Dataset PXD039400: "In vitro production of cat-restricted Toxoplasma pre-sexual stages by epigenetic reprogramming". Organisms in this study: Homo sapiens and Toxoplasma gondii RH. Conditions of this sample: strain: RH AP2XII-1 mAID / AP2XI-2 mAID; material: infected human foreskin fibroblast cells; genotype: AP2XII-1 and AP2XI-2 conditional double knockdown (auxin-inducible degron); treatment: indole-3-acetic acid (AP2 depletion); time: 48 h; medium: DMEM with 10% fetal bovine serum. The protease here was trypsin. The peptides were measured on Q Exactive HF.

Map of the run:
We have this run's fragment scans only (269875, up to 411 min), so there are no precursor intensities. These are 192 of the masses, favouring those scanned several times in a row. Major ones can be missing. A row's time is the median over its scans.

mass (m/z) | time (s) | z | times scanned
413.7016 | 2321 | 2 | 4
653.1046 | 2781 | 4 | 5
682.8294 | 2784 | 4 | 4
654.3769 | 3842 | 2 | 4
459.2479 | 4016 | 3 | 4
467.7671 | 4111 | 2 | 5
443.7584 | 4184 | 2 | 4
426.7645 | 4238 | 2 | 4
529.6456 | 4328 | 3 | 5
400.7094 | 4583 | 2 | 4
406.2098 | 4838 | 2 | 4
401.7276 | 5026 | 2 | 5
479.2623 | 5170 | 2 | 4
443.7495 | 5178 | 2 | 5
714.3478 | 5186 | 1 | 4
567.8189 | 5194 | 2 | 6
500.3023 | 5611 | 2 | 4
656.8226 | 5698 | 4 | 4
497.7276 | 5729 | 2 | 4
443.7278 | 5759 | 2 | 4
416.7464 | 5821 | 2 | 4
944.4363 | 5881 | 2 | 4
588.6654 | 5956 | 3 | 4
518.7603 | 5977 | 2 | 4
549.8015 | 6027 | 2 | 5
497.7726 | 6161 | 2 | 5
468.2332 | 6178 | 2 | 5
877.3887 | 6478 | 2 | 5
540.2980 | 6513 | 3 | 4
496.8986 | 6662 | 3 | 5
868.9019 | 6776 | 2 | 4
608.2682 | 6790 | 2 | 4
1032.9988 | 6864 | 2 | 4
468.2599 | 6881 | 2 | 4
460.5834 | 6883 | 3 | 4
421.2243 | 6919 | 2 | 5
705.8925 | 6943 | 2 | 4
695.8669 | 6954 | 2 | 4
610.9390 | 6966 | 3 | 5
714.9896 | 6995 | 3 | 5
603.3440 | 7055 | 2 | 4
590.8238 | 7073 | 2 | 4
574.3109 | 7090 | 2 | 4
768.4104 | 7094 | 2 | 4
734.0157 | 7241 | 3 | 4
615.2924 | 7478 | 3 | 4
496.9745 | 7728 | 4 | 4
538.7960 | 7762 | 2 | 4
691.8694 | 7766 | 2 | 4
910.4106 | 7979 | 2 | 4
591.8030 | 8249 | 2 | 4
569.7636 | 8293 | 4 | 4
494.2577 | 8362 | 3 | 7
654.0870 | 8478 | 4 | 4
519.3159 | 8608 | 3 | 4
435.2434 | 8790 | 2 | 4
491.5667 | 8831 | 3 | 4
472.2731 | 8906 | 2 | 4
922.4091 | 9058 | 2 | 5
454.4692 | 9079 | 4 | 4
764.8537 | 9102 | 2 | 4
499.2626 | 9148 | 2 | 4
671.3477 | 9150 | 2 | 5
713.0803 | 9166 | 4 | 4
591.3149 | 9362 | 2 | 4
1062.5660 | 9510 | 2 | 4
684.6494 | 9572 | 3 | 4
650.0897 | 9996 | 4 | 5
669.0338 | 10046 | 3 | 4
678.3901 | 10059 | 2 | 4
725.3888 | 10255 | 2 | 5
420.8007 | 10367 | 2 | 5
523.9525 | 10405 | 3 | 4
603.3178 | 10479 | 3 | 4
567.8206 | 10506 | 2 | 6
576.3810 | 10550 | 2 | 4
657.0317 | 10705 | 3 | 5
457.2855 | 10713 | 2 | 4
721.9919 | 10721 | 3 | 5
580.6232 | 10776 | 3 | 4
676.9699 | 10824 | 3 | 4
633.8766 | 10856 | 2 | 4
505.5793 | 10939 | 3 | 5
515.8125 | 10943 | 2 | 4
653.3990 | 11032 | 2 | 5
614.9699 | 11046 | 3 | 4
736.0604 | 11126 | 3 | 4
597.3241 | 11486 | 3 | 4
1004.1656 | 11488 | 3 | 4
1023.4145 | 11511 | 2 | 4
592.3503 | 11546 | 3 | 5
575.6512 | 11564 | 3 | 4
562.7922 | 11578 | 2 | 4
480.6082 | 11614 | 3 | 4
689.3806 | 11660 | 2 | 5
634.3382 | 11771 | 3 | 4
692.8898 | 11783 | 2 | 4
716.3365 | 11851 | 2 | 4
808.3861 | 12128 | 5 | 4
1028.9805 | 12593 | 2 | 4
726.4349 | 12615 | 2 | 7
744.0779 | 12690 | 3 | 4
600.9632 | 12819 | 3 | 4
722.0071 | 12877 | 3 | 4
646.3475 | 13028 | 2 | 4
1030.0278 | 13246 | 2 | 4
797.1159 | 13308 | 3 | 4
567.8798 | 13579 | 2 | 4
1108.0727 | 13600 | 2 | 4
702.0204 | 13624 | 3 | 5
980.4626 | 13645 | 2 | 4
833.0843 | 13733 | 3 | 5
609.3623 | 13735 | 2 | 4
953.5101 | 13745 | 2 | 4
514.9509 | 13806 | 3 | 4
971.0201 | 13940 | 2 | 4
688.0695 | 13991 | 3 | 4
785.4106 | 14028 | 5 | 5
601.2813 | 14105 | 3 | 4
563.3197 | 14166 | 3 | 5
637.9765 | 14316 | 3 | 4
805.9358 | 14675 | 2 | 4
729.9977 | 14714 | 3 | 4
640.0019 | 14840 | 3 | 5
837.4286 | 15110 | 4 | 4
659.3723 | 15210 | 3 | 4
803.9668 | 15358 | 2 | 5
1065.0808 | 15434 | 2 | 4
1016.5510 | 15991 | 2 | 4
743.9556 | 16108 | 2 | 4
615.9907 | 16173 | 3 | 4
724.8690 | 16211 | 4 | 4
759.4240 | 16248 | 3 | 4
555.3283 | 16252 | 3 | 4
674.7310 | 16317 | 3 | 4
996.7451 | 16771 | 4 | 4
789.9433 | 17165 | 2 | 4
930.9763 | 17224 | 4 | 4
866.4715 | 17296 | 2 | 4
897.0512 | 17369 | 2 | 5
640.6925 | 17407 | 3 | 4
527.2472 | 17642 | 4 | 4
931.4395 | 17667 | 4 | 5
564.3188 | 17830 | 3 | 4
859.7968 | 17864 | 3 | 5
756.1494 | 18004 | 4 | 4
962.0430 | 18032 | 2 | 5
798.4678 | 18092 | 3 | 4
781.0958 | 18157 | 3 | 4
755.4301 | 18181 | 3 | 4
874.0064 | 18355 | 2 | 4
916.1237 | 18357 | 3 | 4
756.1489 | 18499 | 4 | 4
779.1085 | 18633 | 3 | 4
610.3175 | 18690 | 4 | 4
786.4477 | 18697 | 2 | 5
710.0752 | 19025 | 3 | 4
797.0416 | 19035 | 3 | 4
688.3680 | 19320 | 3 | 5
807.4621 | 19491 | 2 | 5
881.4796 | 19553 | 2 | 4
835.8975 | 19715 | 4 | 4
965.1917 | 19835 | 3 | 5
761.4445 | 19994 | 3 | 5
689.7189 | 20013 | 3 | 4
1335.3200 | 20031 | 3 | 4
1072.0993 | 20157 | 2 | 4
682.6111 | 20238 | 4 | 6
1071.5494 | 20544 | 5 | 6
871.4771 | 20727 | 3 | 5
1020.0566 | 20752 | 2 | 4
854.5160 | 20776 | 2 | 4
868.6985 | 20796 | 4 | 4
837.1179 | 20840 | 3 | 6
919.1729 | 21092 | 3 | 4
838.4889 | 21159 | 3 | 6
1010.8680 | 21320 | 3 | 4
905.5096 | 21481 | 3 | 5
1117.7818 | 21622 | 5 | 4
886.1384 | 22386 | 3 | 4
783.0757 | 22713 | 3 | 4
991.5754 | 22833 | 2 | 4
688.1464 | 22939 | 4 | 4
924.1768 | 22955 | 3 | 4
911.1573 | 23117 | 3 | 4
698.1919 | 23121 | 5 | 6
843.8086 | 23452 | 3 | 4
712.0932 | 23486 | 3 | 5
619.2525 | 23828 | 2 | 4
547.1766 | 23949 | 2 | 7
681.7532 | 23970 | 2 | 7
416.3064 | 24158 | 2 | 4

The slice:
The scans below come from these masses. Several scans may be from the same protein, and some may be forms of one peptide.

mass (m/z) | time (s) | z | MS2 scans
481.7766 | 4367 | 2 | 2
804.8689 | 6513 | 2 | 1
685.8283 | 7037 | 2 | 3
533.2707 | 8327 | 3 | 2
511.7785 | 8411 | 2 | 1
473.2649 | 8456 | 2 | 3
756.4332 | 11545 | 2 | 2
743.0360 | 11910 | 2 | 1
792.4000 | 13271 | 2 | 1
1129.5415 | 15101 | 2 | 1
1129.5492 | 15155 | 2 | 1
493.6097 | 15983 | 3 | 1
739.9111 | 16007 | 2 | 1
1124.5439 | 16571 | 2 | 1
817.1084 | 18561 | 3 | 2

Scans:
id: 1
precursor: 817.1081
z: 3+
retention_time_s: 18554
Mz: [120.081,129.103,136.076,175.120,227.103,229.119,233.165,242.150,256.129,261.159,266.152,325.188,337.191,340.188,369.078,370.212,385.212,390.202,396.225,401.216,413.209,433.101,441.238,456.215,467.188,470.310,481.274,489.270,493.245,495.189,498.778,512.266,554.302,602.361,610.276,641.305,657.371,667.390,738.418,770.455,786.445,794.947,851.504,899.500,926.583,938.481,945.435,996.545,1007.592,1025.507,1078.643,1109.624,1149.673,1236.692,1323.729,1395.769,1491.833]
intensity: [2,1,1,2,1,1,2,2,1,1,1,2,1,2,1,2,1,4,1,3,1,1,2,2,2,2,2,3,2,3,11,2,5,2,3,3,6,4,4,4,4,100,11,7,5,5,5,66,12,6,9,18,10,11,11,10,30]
Peptide matches:
1. AGLGAAMAFAPPASSAAGVLALLHER	0.99
Assignments:
- y1, 175.120
- y4, 554.302
- y5, 667.390
- y6, 738.418
- y7, 851.504
- y9, 1007.592
- y10, 1078.643
- y11, 1149.673
- y12, 1236.692
- y13, 1323.729
- y15, 1491.833
- y16++, 794.947
- b3, 242.150
- b5, 370.212
- b6, 441.238
- y5-H2O++, 325.188
- y16-NH3++, 786.445
- int(PAS), 256.129
- int(APP), 266.152
- F immonium, 120.081

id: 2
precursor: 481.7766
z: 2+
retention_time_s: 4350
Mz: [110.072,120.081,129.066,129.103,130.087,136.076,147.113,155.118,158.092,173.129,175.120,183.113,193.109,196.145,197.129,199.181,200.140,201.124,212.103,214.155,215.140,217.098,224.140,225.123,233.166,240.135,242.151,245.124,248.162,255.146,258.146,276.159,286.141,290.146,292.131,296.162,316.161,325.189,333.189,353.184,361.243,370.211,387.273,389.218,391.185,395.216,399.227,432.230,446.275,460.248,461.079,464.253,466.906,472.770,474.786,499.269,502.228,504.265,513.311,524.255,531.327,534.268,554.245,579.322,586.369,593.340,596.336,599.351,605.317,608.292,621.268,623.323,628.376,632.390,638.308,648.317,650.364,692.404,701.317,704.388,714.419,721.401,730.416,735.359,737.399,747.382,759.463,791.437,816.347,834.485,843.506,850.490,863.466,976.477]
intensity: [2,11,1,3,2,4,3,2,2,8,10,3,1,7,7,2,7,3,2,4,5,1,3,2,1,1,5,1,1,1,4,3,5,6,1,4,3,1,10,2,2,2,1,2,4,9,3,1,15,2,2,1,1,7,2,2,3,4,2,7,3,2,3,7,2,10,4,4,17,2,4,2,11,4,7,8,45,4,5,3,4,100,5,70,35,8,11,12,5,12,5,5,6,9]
Peptide matches:
1. QLAGFIASR	0.99
Assignments:
- y1, 175.120
- y3, 333.189
- y4, 446.275
- y5, 593.340
- y6, 650.364
- y7, 721.401
- y8, 834.485
- b2, 242.151
- b4, 370.211
- y1-NH3, 158.092
- y2-NH3, 245.124
- y3-NH3, 316.161
- b2-H2O, 224.140
- b2-NH3, 225.123
- b3-NH3, 296.162
- b4-NH3, 353.184
- b5-H2O, 499.269
- a2, 214.155
- parent-H2O++, 472.770
- int(LAGF), 389.218
- F immonium, 120.081

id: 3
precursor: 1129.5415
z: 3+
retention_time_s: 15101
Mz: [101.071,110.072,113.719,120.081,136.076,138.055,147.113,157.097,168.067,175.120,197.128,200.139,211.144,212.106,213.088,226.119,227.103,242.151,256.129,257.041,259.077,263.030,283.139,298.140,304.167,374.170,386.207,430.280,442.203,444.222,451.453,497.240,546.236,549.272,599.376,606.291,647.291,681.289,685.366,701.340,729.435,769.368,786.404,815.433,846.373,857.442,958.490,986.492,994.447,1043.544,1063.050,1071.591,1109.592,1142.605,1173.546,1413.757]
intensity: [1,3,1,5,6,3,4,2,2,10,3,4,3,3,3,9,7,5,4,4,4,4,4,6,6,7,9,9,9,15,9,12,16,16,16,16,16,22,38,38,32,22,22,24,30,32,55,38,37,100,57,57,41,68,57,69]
Peptide matches:
1. QVSVQLPEIDM(+15.99)EEDQDAAASAALNDAVEGVVR at M+1	0.50
2. QVSVQLPEIDM(+15.99)EEDQ(+0.98)DAAASAALNDAVEGVVR	0.05
Assignments, taking the likeliest candidate:
- y1, 175.120
- y4, 430.280
- y7, 729.435
- y9, 958.490
- y10, 1071.591
- y11, 1142.605
- b10, 1109.592
- b3-NH3, 298.140
- a1, 101.071
- a2, 200.139

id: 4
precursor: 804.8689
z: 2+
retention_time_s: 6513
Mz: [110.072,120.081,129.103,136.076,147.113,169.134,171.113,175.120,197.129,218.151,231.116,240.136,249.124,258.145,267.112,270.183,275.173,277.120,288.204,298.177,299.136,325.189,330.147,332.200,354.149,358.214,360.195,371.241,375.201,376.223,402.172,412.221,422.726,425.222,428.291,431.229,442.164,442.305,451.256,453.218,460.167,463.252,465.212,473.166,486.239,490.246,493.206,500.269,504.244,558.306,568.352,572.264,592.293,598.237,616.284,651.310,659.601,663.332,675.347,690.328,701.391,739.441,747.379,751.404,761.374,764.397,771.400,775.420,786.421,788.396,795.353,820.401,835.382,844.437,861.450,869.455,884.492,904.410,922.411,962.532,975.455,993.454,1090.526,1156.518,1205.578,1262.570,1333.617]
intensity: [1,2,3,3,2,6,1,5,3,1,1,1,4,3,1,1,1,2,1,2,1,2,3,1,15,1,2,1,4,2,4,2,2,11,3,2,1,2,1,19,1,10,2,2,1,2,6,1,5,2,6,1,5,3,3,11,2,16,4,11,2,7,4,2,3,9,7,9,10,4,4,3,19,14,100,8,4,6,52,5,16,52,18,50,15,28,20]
Peptide matches:
1. C(+39.99)LPVYASGDAESTQK	0.70
Assignments:
- y1, 147.113
- y2, 275.173
- y3, 376.223
- y4, 463.252
- y5, 592.293
- y6, 663.332
- y8, 835.382
- y9, 922.411
- y10, 993.454
- y11, 1156.518
- b3, 354.149
- b4, 453.218
- b5, 616.284
- y1-H2O, 129.103
- y2-NH3, 258.145
- y3-H2O, 358.214
- y9-H2O, 904.410
- a4, 425.222
- int(PVY), 360.195
- int(PVYA), 431.229
- Y immonium, 136.076

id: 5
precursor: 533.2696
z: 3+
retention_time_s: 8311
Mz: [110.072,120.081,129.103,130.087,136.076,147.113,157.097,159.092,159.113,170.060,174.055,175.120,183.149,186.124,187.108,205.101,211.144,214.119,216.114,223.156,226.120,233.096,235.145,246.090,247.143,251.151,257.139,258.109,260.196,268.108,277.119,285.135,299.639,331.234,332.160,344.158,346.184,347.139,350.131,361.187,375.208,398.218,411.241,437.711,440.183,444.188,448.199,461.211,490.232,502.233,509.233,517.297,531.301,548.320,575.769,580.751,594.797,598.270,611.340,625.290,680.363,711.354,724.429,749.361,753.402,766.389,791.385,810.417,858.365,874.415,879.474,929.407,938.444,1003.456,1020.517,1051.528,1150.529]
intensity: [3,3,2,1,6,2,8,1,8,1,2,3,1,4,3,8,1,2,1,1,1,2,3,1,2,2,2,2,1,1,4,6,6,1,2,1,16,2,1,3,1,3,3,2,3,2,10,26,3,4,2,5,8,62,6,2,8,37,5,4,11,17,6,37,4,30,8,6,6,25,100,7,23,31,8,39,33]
Peptide matches:
1. VYFHLEEYGEALK	0.99
Assignments:
- y1, 147.113
- y2, 260.196
- y3, 331.234
- y5, 517.297
- y6, 680.363
- y8, 938.444
- y9, 1051.528
- y10++, 594.797
- y1-H2O, 129.103
- y1-NH3, 130.087
- y7-H2O, 791.385
- y8-NH3++, 461.211
- a2, 235.145
- int(GEA), 258.109
- int(FHL), 398.218
- int(YFH), 448.199
- int(HLEE), 509.233
- H immonium, 110.072
- F immonium, 120.081
- Y immonium, 136.076

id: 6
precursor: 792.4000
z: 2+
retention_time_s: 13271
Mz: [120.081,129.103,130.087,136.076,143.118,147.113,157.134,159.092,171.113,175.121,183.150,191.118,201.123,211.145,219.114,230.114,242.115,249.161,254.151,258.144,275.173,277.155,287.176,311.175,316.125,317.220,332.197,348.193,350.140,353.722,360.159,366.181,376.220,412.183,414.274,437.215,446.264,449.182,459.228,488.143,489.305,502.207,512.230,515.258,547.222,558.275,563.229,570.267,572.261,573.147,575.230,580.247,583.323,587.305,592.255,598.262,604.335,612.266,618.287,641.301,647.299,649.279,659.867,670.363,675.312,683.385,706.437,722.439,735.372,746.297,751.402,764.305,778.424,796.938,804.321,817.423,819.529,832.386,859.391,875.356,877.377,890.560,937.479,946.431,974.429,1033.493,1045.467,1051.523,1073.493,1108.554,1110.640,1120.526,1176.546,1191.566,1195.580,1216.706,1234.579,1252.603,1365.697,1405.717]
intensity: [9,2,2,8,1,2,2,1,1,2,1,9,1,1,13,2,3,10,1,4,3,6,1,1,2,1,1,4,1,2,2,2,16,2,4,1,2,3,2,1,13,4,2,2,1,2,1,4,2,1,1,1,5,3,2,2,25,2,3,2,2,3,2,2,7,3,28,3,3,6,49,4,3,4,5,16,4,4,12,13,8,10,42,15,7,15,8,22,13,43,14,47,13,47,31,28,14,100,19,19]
Peptide matches:
1. FALGSGNWFDITQK	0.99
Assignments:
- y1, 147.113
- y2, 275.173
- y3, 376.220
- y4, 489.305
- y5, 604.335
- y6, 751.402
- y7, 937.479
- y8, 1051.523
- y9, 1108.554
- y10, 1195.580
- y11, 1252.603
- y12, 1365.697
- b2, 219.114
- b3, 332.197
- y1-H2O, 129.103
- y1-NH3, 130.087
- y2-NH3, 258.144
- y5-NH3, 587.305
- y11-H2O, 1234.579
- y11-NH3++, 618.287
- b6-H2O, 515.258
- a2, 191.118
- int(LG-CO), 143.118
- int(LG), 171.113
- int(TQ), 230.114
- int(GSGN), 316.125
- int(WFD), 449.182
- int(NWFD), 563.229
- F immonium, 120.081
- W immonium, 159.092
Further peaks fit a co-eluting peptide: YLALESMC(+57.02)TLASSEFSHEAVK (3+), giving b2 277.155, y3 317.220, b3 348.193, y4 446.264, y5 583.323, y7 817.423, y9 1033.493, y10 1120.526, y11 1191.566

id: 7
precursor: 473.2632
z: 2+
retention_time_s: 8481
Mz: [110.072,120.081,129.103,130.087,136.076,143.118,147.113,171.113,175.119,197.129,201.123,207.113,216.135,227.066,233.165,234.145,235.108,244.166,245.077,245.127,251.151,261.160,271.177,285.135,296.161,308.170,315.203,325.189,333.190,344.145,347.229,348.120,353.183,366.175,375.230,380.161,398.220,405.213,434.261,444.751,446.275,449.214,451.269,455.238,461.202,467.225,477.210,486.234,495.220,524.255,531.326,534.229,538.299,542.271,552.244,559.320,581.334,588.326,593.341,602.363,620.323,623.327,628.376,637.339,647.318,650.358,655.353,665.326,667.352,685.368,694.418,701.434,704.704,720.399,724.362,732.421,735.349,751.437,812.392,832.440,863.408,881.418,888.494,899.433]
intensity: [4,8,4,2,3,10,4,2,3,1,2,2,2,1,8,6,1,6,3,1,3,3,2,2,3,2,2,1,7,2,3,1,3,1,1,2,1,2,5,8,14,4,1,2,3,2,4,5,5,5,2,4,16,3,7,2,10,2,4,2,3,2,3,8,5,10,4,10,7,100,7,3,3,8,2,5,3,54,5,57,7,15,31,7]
Relative to scan 2, the neutral mass is about 17.03 Da lighter. The peaks in common include that scan's y1, y3, y4, y5 and y6. Moved by the same mass: scan 2's b4 to 353.183.
Peptide matches:
1. (-17.03)-QLAGFIASR	0.80
Assignments:
- y1, 175.119
- y3, 333.190
- y4, 446.275
- y5, 593.341
- y6, 650.358
- b3, 296.161
- b4, 353.183
- y2-NH3, 245.127
- b2-H2O, 207.113
- b7-NH3, 667.352
- a2, 197.129
- a4, 325.189
- F immonium, 120.081
Further peaks fit a co-eluting peptide: IFFSYIR (2+), giving b2 261.160, y3 451.269, y4 538.299, y5 685.368, y6 832.440

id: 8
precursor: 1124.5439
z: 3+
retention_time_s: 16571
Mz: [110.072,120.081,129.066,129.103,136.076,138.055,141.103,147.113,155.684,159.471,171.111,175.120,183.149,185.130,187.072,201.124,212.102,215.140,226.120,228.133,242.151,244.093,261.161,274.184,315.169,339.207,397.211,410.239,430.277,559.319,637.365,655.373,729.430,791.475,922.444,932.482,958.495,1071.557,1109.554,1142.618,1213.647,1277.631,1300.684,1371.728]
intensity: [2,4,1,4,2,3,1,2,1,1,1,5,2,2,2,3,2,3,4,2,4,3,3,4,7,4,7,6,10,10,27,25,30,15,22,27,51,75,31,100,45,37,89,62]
Peptide matches:
1. QVSVQLPEIDMEEDQDAAASAALNDAVEGVVR at M+2	0.80
2. QVSVQLPEIDMEEDQ(+0.98)DAAASAALNDAVEGVVR at M+1	0.10
Assignments, taking the likeliest candidate:
- y1, 175.120
- y2, 274.184
- y4, 430.277
- y5, 559.319
- y7, 729.430
- y9, 958.495
- y11, 1142.618
- y12, 1213.647
- y13, 1300.684
- y14, 1371.728
- b2, 228.133
- b3, 315.169
- b6, 655.373
- b4-NH3, 397.211
- b6-H2O, 637.365
- int(AV), 171.111
- int(AL), 185.130
- int(DA), 187.072
- int(QL), 242.151
- int(DQ), 244.093

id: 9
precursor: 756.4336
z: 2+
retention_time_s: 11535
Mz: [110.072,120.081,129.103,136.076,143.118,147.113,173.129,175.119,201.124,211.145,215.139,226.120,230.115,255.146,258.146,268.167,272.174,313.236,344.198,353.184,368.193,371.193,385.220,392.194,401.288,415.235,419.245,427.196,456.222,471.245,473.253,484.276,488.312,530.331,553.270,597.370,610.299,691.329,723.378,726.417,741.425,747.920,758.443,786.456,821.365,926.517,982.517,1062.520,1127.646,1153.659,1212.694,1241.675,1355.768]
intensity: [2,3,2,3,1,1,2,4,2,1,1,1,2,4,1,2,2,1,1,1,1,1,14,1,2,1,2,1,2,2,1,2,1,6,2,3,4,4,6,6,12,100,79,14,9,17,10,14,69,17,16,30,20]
Peptide matches:
1. RLDLVESILNSPR	0.99
Assignments:
- y1, 175.119
- y2, 272.174
- y4, 473.253
- y7, 786.456
- y10, 1127.646
- y12, 1355.768
- b3, 385.220
- b5, 597.370
- b6, 726.417
- b8, 926.517
- b10, 1153.659
- y2-NH3, 255.146
- y4-NH3, 456.222
- b3-NH3, 368.193
- parent-NH3++, 747.920
- int(SI-CO), 173.129
- int(SI), 201.124

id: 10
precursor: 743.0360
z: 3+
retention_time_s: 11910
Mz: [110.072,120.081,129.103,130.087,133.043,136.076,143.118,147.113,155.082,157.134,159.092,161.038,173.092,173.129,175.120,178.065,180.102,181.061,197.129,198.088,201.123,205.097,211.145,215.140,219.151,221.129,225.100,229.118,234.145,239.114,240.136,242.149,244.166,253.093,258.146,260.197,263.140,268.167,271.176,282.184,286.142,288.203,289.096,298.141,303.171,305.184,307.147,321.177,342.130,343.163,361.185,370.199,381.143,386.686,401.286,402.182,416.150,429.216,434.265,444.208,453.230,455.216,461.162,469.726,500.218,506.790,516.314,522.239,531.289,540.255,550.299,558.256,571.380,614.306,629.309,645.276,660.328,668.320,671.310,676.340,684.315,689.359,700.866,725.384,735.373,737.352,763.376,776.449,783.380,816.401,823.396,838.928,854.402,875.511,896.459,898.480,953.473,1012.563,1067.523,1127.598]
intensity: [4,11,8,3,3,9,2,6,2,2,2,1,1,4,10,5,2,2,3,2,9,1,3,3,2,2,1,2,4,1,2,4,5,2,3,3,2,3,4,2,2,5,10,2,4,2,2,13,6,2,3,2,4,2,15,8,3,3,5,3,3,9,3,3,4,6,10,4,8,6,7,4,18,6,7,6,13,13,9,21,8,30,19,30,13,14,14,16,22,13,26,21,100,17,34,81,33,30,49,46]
Peptide matches:
1. C(+57.02)QLM(+15.99)LYC(+57.02)LDHVQTLISSK at M+2	0.99
Assignments:
- y1, 147.113
- y2, 234.145
- y3, 321.177
- y4, 434.265
- y7, 776.449
- y8, 875.511
- y9, 1012.563
- y9++, 506.790
- y10, 1127.598
- y12++, 700.866
- y14++, 838.928
- b2, 289.096
- b3, 402.182
- y1-H2O, 129.103
- y1-NH3, 130.087
- y3-H2O, 303.171
- b5-NH3, 645.276
- a1, 133.043
- H immonium, 110.072
- Y immonium, 136.076

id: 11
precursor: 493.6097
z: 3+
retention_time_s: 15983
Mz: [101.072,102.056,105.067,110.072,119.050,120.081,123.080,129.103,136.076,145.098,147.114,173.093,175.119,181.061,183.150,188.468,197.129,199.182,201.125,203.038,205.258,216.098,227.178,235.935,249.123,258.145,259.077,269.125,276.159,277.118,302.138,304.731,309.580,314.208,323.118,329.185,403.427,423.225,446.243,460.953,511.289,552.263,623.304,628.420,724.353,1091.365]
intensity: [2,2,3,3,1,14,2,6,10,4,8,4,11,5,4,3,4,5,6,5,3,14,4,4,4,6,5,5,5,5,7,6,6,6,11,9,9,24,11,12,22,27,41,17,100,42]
Peptide matches:
1. SQIISLLTAEFEK	0.99
Assignments:
- y1, 147.114
- y2, 276.159
- y3, 423.225
- y4, 552.263
- y5, 623.304
- y6, 724.353
- b2, 216.098
- b3, 329.185
- y1-H2O, 129.103
- y2-H2O, 258.145
- b5-H2O, 511.289
- int(TA-CO), 145.098
- int(TA), 173.093
- int(IS), 201.125
- int(EF-CO), 249.123
- int(EF), 277.118
- int(TAE), 302.138
- int(IIS), 314.208
- Q immonium, 101.072
- E immonium, 102.056
- F immonium, 120.081

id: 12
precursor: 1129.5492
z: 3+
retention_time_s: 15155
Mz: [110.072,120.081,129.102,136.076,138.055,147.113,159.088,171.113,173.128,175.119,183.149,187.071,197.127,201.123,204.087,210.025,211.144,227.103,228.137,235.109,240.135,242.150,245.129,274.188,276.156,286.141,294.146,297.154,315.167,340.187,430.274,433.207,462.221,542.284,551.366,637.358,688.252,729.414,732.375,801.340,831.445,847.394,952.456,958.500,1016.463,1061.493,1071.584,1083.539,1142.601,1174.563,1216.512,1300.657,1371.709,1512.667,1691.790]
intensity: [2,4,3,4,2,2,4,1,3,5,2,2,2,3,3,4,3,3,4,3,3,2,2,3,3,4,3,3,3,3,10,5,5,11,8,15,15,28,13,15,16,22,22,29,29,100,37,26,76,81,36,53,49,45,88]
Peptide matches:
1. QVSVQLPEIDM(+15.99)EEDQDAAASAALNDAVEGVVR at M+1	0.85
Assignments:
- y1, 175.119
- y2, 274.188
- y4, 430.274
- y7, 729.414
- y9, 958.500
- y10, 1071.584
- y11, 1142.601
- y14, 1371.709
- b2, 228.137
- b3, 315.167
- b5, 542.284
- b3-H2O, 297.154
- b6-H2O, 637.358
- int(DAV), 286.141
- int(LPE), 340.187

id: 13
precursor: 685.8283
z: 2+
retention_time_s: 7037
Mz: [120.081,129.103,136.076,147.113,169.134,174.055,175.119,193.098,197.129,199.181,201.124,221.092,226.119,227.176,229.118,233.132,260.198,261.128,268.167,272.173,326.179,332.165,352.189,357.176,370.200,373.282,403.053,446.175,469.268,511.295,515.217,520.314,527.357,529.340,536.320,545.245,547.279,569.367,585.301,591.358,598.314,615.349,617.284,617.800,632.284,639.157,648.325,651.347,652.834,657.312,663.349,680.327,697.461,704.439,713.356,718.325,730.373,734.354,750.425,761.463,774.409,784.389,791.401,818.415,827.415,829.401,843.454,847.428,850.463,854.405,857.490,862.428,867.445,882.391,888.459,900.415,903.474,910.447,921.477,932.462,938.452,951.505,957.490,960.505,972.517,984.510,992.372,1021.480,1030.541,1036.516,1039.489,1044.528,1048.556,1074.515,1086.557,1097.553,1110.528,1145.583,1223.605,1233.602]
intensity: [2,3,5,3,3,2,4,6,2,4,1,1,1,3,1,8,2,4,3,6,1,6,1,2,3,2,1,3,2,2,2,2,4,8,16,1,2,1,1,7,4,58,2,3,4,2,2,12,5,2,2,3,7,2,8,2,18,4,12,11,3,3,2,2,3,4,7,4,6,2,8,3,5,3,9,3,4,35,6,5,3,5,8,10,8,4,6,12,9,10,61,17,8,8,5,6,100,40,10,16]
Peptide matches:
1. M(+15.99)LAEC(+57.02)VDTFIR	0.99
Assignments:
- y1, 175.119
- y4, 536.320
- y5, 651.347
- y5++, 326.179
- y7, 910.447
- y8, 1039.489
- y9, 1110.528
- y10, 1223.605
- b2, 261.128
- b3, 332.165
- y8-H2O, 1021.480
- b2-CH4SO, 197.129
- b3-CH4SO, 268.167
- a2, 233.132
- F immonium, 120.081

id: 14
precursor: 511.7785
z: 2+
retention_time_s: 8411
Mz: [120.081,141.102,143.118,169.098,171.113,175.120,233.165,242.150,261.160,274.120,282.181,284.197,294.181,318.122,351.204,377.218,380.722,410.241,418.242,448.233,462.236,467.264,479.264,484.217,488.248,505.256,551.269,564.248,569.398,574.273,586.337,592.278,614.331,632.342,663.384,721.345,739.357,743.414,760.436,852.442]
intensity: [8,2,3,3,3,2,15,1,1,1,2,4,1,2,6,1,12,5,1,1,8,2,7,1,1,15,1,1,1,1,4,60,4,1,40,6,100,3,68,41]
Peptide matches:
1. GLLFSGLC(+57.02)R	0.99
Assignments:
- y1, 175.120
- y3, 448.233
- y4, 505.256
- y6, 739.357
- y7, 852.442
- b2, 171.113
- b3, 284.197
- y2-NH3, 318.122
- y5-H2O, 574.273
- y6-H2O, 721.345
- a2, 143.118
- int(LC(+57.02)), 274.120
- F immonium, 120.081
Further peaks fit a co-eluting peptide: FIPALQGFK (2+), giving b2 261.160, y2 294.181, y3 351.204, y4 479.264, y6 663.384, y7 760.436

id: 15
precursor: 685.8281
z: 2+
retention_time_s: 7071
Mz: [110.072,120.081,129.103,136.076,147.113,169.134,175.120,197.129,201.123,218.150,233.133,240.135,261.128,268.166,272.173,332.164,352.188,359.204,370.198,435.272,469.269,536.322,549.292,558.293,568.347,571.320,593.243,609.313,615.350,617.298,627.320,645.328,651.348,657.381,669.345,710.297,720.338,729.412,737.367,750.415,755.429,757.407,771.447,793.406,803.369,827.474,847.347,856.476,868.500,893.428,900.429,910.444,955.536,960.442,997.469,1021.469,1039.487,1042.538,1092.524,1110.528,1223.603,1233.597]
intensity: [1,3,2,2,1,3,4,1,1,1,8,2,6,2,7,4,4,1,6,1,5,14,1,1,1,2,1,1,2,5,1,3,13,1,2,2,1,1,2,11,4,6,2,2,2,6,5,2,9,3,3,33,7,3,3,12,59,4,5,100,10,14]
The same precursor as scan 13. Shared peaks include scan 13's b3, y1, y4, y5, y7, y8, y9 and y10.
Peptide matches:
1. M(+15.99)LAEC(+57.02)VDTFIR	0.99
Assignments:
- y1, 175.120
- y3, 435.272
- y4, 536.322
- y5, 651.348
- y6, 750.415
- y7, 910.444
- y8, 1039.487
- y9, 1110.528
- y10, 1223.603
- b2, 261.128
- b3, 332.164
- y7-NH3, 893.428
- y8-H2O, 1021.469
- y9-H2O, 1092.524
- b2-CH4SO, 197.129
- b3-CH4SO, 268.166
- a2, 233.133
- F immonium, 120.081

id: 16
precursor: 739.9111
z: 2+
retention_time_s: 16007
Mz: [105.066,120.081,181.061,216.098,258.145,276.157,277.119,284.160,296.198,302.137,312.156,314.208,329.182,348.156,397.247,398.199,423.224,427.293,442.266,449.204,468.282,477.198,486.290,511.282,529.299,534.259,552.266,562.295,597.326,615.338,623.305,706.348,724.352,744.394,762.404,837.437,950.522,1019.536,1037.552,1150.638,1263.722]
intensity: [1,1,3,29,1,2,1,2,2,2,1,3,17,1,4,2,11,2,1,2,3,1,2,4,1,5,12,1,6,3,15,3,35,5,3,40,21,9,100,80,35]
The same neutral mass as scan 11, in a different charge state and at about the same time. Shared peaks include scan 11's b2, b3, y2, y3, y4, y5 and y6.
Peptide matches:
1. SQIISLLTAEFEK	0.99
Assignments:
- y2, 276.157
- y3, 423.224
- y4, 552.266
- y5, 623.305
- y6, 724.352
- y7, 837.437
- y8, 950.522
- y9, 1037.552
- y10, 1150.638
- y11, 1263.722
- b2, 216.098
- b3, 329.182
- b4, 442.266
- b5, 529.299
- y2-H2O, 258.145
- y4-H2O, 534.259
- y6-H2O, 706.348
- y9-H2O, 1019.536
- b3-NH3, 312.156
- int(EF), 277.119
- int(IIS-H2O), 296.198
- int(TAE), 302.137
- int(IIS), 314.208
- int(AEF), 348.156
- int(IISL), 427.293
- int(TAEF), 449.204
- int(AEFE), 477.198
- F immonium, 120.081

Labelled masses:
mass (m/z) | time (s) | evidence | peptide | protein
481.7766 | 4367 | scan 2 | QLAGFIASR | Proteasome/cyclosome repeat-containing protein (A0A7J6K2D5)
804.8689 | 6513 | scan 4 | C(+39.99)LPVYASGDAESTQK (uncertain) | Proteasome/cyclosome repeat-containing protein (A0A7J6K2D5), if the peptide is right
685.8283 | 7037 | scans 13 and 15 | M(+15.99)LAEC(+57.02)VDTFIR | Proteasome/cyclosome repeat-containing protein (A0A7J6K2D5)
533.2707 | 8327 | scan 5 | VYFHLEEYGEALK | Proteasome/cyclosome repeat-containing protein (A0A7J6K2D5)
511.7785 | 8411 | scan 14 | GLLFSGLC(+57.02)R | Proteasome/cyclosome repeat-containing protein (A0A7J6K2D5)
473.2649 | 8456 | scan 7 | (-17.03)-QLAGFIASR (uncertain) | Proteasome/cyclosome repeat-containing protein (A0A7J6K2D5), if the peptide is right
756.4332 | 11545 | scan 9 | RLDLVESILNSPR | Proteasome/cyclosome repeat-containing protein (A0A7J6K2D5)
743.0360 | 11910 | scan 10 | C(+57.02)QLM(+15.99)LYC(+57.02)LDHVQTLISSK at M+2 | Proteasome/cyclosome repeat-containing protein (A0A7J6K2D5)
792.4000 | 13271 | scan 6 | FALGSGNWFDITQK | Proteasome/cyclosome repeat-containing protein (A0A7J6K2D5)
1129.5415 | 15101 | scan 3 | QVSVQLPEIDM(+15.99)EEDQDAAASAALNDAVEGVVR at M+1 (uncertain) | Proteasome/cyclosome repeat-containing protein (A0A7J6K2D5), if the peptide is right
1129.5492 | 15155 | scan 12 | QVSVQLPEIDM(+15.99)EEDQDAAASAALNDAVEGVVR at M+1 | Proteasome/cyclosome repeat-containing protein (A0A7J6K2D5)
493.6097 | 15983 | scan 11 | SQIISLLTAEFEK | Proteasome/cyclosome repeat-containing protein (A0A7J6K2D5)
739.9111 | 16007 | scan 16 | SQIISLLTAEFEK | Proteasome/cyclosome repeat-containing protein (A0A7J6K2D5)
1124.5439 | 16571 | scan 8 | QVSVQLPEIDMEEDQDAAASAALNDAVEGVVR at M+2 (uncertain) | Proteasome/cyclosome repeat-containing protein (A0A7J6K2D5)
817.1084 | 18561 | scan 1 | AGLGAAMAFAPPASSAAGVLALLHER | Proteasome/cyclosome repeat-containing protein (A0A7J6K2D5)

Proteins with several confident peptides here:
- Scans 1, 2, 5, 6, 8, 9, 10, 11, 12, 13, 14, 15 and 16: 10 peptides of Proteasome/cyclosome repeat-containing protein (TGRH88_067980, A0A7J6K2D5, Toxoplasma gondii). These scans cover residues 16-41, 84-119, 126-136, 152-183, 208-220, 233-250, 254-266 and 292-300 of its 1156 residues. Scans 3, 4 and 7 may belong here too.